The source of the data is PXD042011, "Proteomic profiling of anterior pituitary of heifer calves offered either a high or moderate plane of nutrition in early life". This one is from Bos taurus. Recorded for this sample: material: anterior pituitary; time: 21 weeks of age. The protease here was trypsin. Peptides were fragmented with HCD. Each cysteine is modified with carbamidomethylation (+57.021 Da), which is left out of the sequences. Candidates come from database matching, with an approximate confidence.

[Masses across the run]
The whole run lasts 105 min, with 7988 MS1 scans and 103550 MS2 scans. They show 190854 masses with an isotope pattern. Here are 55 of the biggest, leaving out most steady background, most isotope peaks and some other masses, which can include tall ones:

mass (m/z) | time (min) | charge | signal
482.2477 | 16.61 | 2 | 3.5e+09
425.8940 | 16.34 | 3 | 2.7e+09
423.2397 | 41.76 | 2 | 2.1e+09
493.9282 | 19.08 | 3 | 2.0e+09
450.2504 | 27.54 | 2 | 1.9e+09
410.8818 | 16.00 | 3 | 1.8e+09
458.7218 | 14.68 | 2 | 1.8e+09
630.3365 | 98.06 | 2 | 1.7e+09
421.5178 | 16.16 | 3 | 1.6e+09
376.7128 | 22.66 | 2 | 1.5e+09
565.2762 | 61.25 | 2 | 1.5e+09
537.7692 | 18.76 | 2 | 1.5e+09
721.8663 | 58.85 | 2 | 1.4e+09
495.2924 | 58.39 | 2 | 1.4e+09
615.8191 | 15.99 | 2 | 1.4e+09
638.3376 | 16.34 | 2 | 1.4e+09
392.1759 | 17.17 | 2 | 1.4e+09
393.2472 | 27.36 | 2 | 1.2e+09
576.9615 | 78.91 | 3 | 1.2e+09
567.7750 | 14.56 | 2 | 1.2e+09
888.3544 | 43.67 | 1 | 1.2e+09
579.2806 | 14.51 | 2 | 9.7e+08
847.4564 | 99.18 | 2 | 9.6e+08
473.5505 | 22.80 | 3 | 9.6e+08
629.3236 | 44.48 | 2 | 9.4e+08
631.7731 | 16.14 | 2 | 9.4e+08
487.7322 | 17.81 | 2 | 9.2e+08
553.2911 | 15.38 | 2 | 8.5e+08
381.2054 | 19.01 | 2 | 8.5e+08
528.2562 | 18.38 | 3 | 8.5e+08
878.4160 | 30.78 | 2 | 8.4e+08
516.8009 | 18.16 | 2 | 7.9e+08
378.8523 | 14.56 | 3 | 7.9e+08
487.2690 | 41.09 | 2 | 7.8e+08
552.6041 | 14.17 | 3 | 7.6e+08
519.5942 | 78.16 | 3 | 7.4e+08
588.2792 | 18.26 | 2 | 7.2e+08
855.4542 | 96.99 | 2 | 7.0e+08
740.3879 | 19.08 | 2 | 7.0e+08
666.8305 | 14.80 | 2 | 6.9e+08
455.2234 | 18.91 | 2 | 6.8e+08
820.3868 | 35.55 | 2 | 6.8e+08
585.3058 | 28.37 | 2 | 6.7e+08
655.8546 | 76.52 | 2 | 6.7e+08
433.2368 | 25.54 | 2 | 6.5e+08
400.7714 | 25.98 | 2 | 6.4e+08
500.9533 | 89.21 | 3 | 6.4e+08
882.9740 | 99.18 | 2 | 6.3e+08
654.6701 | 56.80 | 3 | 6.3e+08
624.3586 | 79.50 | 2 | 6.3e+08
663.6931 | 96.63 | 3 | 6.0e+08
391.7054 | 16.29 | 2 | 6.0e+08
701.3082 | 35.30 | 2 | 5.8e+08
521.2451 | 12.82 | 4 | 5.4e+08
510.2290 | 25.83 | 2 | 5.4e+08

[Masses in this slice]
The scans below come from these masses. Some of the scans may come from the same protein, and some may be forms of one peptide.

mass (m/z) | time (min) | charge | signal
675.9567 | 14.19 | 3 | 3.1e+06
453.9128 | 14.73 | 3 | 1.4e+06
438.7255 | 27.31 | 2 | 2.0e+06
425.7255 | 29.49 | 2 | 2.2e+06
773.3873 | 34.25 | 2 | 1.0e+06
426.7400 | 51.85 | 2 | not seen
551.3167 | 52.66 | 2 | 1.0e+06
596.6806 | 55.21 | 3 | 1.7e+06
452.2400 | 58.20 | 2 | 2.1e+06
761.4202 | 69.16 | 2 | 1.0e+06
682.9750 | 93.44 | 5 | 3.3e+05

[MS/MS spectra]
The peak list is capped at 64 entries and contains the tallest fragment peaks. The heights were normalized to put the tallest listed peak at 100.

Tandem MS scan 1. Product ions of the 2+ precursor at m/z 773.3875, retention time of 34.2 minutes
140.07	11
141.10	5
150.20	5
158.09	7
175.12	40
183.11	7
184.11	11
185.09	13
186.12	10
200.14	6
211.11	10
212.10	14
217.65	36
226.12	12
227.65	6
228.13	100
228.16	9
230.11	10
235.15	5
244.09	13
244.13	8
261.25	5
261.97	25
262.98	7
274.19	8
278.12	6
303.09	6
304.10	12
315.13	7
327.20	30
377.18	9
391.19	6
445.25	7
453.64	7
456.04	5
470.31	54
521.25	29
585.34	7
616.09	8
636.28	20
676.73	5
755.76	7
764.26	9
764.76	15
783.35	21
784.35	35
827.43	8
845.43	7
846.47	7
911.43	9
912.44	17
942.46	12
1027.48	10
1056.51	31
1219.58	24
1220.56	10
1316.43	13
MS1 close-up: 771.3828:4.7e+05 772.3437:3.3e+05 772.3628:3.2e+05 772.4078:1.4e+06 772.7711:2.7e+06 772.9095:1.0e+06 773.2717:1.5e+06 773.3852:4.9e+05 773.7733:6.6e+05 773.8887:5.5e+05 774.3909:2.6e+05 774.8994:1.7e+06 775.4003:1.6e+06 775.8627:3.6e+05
Peptide call: INVYNDQNDPVVR
ID confidence: secure, 99%
From: Phospholipid-transporting ATPase (ATP11A, A0A3Q1M9T8)
Peak annotations: y1+ (175.12); y2+ (274.19); y4+ (470.31); y5+ (585.34); y7+ (827.43); y8+ (942.46); y9+ (1056.51); y10+ (1219.58); b2+ (228.13); b3+ (327.20); y1-NH3+ (158.09); b2-NH3+ (211.11); a2+ (200.14); internal DQ (244.09); internal YN (278.12); internal NVY (377.18)

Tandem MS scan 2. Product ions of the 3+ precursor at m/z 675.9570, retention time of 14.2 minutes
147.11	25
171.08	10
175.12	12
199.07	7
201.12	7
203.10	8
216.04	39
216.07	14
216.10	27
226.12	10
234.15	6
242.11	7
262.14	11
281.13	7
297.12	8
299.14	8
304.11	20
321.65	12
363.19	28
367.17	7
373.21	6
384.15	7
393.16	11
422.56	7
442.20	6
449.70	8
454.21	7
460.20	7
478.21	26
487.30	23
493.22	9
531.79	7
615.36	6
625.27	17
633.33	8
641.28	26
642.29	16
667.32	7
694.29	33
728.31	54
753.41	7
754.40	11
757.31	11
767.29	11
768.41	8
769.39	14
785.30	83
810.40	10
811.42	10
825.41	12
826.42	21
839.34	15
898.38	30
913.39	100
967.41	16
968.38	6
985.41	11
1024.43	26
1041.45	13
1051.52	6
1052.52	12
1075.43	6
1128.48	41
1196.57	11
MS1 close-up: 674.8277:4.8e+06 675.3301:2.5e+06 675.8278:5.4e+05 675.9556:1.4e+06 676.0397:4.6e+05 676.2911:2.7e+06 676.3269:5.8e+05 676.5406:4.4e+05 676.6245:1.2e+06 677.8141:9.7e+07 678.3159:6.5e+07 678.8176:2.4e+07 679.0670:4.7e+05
Peptide call: ATGHSGGGCISQGQSYDTDK
ID confidence: secure, 99%
From: protein-ribulosamine 3-kinase (FN3KRP, Q0P592)
Peak annotations: y1+ (147.11); y2+ (262.14); y3+ (363.19); y4+ (478.21); y5+ (641.28); y6+ (728.31); y8+ (913.39); y9+ (1041.45); y10+ (1128.48); b4+ (367.17); b5+ (454.21); b8+ (625.27); b9+ (785.30); b9++ (393.16); b10+ (898.38); b10++ (449.70); b11+ (985.41); b11++ (493.22); y4-H2O+ (460.20); y7-NH3+ (839.34); y9-NH3+ (1024.43); b9-H2O+ (767.29); b9-H2O++ (384.15); b11-H2O+ (967.41); a9+ (757.31); internal IS (201.12); internal SQ (216.10)

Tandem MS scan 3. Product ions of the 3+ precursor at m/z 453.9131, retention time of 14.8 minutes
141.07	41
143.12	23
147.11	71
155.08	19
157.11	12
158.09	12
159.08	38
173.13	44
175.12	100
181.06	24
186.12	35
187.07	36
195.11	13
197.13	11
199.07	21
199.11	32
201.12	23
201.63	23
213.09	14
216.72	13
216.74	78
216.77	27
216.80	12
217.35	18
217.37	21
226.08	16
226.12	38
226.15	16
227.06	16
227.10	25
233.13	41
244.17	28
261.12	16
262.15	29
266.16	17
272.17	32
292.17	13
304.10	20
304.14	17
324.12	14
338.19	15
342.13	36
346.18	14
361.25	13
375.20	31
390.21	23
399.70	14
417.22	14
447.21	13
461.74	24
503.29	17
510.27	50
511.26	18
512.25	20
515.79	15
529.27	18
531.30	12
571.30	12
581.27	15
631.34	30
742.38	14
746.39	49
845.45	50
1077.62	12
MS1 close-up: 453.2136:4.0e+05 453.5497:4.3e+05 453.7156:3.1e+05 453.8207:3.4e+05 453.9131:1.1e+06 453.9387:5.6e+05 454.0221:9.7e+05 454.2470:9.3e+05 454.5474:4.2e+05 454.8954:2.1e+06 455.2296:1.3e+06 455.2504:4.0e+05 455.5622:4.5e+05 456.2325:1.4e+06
Peptide call: VTEGKVDQIQSR
ID confidence: secure, 99%
From: Phospholipid-transporting ATPase (ATP11A, A0A3Q1M9T8)
Peak annotations: y1+ (175.12); y2+ (262.15); y3+ (390.21); y4+ (503.29); y6+ (746.39); y7+ (845.45); y9++ (515.79); b2+ (201.12); y1-H2O+ (157.11); y1-NH3+ (158.09); y10-H2O++ (571.30); a2+ (173.13)

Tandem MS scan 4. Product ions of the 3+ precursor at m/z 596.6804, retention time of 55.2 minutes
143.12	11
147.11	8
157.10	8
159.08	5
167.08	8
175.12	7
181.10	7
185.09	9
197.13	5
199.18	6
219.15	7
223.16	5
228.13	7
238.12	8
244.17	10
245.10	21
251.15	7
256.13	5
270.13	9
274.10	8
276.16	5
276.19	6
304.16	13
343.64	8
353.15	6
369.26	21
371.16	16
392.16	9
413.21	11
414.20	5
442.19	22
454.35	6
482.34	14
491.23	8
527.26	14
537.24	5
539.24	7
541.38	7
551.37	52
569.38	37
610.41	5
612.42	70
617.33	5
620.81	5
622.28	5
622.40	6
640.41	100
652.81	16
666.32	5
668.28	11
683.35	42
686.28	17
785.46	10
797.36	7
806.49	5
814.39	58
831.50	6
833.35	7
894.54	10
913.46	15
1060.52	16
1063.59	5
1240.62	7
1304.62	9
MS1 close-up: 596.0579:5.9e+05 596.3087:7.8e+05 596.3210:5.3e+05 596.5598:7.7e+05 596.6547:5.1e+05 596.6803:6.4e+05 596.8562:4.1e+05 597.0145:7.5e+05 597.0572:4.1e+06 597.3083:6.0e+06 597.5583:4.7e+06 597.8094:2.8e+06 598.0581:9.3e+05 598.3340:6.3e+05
Peptide call: KLFTAESLIGLKNPEK
ID confidence: uncertain, 60%
From: Coatomer subunit delta (ARCN1, P53619), if the peptide is right
Peak annotations: y1+ (147.11); y2+ (276.16); y7+ (785.46)

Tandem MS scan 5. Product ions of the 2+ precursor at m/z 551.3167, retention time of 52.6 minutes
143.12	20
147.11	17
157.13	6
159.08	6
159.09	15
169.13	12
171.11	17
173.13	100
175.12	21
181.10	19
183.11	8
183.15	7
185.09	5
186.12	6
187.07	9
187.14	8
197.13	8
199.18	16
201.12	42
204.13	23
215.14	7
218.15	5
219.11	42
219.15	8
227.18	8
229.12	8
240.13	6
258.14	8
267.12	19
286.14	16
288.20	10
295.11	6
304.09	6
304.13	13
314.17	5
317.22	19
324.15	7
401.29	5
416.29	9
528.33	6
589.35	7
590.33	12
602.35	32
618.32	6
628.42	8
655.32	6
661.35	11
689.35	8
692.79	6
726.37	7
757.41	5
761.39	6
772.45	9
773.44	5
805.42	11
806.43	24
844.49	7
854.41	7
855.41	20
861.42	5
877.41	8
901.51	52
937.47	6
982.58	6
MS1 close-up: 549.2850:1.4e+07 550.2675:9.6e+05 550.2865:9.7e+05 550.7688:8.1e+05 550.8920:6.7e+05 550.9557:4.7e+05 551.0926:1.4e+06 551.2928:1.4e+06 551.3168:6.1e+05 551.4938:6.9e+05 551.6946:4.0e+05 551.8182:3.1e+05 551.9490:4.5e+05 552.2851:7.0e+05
Peptide call: SLGSENLLLR
ID confidence: secure, 99%
From: Phospholipid-transporting ATPase (ATP11A, A0A3Q1M9T8)
Peak annotations: y1+ (175.12); y2+ (288.20); y3+ (401.29); y5+ (628.42); y7+ (844.49); y8+ (901.51); b2+ (201.12); b3+ (258.14); b2-H2O+ (183.11); b3-H2O+ (240.13); a2+ (173.13)

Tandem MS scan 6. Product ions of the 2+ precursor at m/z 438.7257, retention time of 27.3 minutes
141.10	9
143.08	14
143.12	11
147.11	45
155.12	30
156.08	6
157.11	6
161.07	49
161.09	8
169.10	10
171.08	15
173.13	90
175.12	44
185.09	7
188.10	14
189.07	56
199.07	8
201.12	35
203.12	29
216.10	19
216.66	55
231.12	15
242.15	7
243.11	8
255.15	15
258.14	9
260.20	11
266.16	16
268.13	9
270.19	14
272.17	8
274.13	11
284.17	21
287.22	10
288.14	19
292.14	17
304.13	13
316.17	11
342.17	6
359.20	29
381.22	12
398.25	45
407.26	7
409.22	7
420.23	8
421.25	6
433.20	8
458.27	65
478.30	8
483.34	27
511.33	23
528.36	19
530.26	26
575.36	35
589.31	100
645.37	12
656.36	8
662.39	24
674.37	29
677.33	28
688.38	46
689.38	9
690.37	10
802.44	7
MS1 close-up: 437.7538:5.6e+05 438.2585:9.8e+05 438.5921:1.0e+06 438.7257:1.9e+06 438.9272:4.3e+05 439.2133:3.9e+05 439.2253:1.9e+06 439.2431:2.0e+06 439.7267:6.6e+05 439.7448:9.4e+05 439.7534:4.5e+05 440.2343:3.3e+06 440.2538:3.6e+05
Peptide call: GMVMVSPR
ID confidence: secure, 99%
From: GTP-binding protein 1 (GTPBP1, Q58DC5)
Peak annotations: y1+ (175.12); y2+ (272.17); y3+ (359.20); y4+ (458.27); y5+ (589.31); y6+ (688.38); b2+ (189.07); b3+ (288.14); y1-H2O+ (157.11); y2-NH3+ (255.15); y3-NH3+ (342.17); a2+ (161.07)

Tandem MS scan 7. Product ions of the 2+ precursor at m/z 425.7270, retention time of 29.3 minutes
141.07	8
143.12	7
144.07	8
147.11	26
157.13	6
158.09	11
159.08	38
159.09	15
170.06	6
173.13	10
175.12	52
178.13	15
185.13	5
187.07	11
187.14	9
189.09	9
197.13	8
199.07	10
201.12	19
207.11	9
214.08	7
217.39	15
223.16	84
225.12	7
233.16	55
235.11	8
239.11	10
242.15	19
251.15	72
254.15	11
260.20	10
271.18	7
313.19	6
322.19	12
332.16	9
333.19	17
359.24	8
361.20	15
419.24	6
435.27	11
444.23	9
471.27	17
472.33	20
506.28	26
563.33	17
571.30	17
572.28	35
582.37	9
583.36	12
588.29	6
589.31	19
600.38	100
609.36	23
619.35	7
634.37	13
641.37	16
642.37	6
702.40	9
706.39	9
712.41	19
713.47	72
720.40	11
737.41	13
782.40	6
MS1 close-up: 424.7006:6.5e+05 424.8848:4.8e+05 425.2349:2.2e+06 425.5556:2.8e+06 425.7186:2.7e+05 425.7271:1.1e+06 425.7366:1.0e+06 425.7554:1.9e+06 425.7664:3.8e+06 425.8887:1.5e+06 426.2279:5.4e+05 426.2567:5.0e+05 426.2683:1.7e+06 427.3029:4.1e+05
Peptide call: GSSLSIMR
ID confidence: probable, 90%
From: protein-ribulosamine 3-kinase (FN3KRP, Q0P592)
Peak annotations: y1+ (175.12); y3+ (419.24); y4+ (506.28); y5+ (619.35); y6+ (706.39); y1-NH3+ (158.09); b3-H2O+ (214.08)

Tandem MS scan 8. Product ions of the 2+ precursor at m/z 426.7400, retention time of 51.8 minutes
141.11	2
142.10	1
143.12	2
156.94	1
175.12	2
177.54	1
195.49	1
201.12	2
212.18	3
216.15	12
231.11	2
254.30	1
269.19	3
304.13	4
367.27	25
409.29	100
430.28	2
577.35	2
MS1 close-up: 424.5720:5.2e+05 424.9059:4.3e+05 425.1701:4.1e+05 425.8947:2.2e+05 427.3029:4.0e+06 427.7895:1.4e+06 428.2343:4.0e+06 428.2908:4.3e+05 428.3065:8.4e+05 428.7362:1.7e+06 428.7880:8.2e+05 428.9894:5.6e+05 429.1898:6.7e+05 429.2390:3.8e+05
Peptide call: QFFALAR
ID confidence: probable, 90%
From: Ral transcription factor IIIC subunit 1 (GTF3C1, E1BNY8)
Peak annotations: y1+ (175.12); y4+ (430.28); y5+ (577.35)

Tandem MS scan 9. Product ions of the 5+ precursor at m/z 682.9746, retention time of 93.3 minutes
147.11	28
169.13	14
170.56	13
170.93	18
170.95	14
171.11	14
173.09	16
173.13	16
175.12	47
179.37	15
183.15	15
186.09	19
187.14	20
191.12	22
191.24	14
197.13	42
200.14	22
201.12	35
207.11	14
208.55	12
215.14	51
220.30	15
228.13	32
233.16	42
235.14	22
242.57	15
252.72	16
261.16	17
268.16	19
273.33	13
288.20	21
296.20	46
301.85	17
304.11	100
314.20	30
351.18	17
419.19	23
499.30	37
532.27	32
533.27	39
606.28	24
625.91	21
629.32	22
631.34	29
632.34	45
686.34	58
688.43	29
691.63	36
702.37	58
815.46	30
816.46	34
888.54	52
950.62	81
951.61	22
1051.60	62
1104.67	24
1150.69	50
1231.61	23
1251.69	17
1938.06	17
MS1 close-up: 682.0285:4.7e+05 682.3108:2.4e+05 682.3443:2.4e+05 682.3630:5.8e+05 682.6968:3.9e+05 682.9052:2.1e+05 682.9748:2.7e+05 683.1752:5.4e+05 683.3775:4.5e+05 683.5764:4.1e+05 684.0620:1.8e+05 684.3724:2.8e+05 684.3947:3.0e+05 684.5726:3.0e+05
Peptide call: not identified

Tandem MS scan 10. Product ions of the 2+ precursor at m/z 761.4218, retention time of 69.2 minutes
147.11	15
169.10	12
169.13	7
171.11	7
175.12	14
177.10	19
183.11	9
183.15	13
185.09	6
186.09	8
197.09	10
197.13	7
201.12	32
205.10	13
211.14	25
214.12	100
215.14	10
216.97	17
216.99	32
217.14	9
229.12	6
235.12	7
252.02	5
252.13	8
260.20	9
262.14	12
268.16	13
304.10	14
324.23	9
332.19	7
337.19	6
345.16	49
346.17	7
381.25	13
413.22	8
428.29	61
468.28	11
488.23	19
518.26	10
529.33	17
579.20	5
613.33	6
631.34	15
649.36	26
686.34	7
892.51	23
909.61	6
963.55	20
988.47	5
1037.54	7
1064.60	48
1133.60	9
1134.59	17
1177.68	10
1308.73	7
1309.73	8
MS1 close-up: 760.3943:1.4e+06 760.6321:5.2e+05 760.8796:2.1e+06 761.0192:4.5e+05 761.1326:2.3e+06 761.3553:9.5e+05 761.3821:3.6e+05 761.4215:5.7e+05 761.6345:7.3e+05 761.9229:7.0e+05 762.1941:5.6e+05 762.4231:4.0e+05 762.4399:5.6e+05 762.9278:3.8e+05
Peptide call: VNMITASYITPALK
ID confidence: secure, 99%
From: Alpha-aminoadipic semialdehyde synthase, mitochondrial (AASS, A8E657)
Peak annotations: y1+ (147.11); y2+ (260.20); y4+ (428.29); y5+ (529.33); y8+ (892.51); y9+ (963.55); y10+ (1064.60); y11+ (1177.68); y12+ (1308.73); b2+ (214.12); b3+ (345.16); b2-NH3+ (197.09); internal PA (169.10); internal IT-H2O (197.13); internal IT (215.14); y12+ isotope (1309.73)

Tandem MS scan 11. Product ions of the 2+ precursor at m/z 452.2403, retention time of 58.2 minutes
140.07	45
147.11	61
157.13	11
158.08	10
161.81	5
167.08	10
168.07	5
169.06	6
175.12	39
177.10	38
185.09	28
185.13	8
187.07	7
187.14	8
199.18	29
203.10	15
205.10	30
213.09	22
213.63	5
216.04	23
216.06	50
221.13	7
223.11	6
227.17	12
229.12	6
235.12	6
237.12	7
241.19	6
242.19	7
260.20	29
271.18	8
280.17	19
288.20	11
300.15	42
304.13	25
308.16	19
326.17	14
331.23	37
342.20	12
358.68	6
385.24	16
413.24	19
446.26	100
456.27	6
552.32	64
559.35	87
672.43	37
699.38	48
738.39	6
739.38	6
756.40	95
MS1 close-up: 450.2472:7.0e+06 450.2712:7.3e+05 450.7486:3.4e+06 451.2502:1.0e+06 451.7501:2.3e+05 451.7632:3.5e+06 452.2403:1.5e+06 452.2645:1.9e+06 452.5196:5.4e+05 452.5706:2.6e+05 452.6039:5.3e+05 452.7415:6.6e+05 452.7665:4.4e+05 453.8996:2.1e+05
Peptide call: FGFTYLR
ID confidence: secure, 98%
From: Phospholipid-transporting ATPase (ATP11A, A0A3Q1M9T8)
Peak annotations: y1+ (175.12); y2+ (288.20); y4+ (552.32); y5+ (699.38); y6+ (756.40); b2+ (205.10); y2-NH3+ (271.18); y6-H2O+ (738.39); y6-NH3+ (739.38); a2+ (177.10)

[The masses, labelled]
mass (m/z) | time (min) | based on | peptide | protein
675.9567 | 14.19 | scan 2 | ATGHSGGGCISQGQSYDTDK | FN3KRP
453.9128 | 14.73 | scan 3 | VTEGKVDQIQSR | ATP11A
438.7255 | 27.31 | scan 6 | GMVMVSPR | GTPBP1
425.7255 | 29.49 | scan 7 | GSSLSIMR | FN3KRP
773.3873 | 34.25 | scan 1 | INVYNDQNDPVVR | ATP11A
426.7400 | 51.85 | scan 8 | QFFALAR | GTF3C1
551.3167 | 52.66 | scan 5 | SLGSENLLLR | ATP11A
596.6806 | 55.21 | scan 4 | KLFTAESLIGLKNPEK (uncertain) | ARCN1, if the peptide is right
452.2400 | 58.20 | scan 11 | FGFTYLR | ATP11A
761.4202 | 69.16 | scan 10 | VNMITASYITPALK | AASS
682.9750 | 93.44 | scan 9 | no label | -

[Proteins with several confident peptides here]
- Scans 1, 3, 5 and 11: 4 peptides of Phospholipid-transporting ATPase (ATP11A, A0A3Q1M9T8). These scans cover residues 231-253, 522-528 and 587-598 of its 1187 residues.
- Scans 2 and 7: 2 peptides of protein-ribulosamine 3-kinase (FN3KRP, Q0P592). These scans cover residues 16-35 and 298-305 of its 309 residues.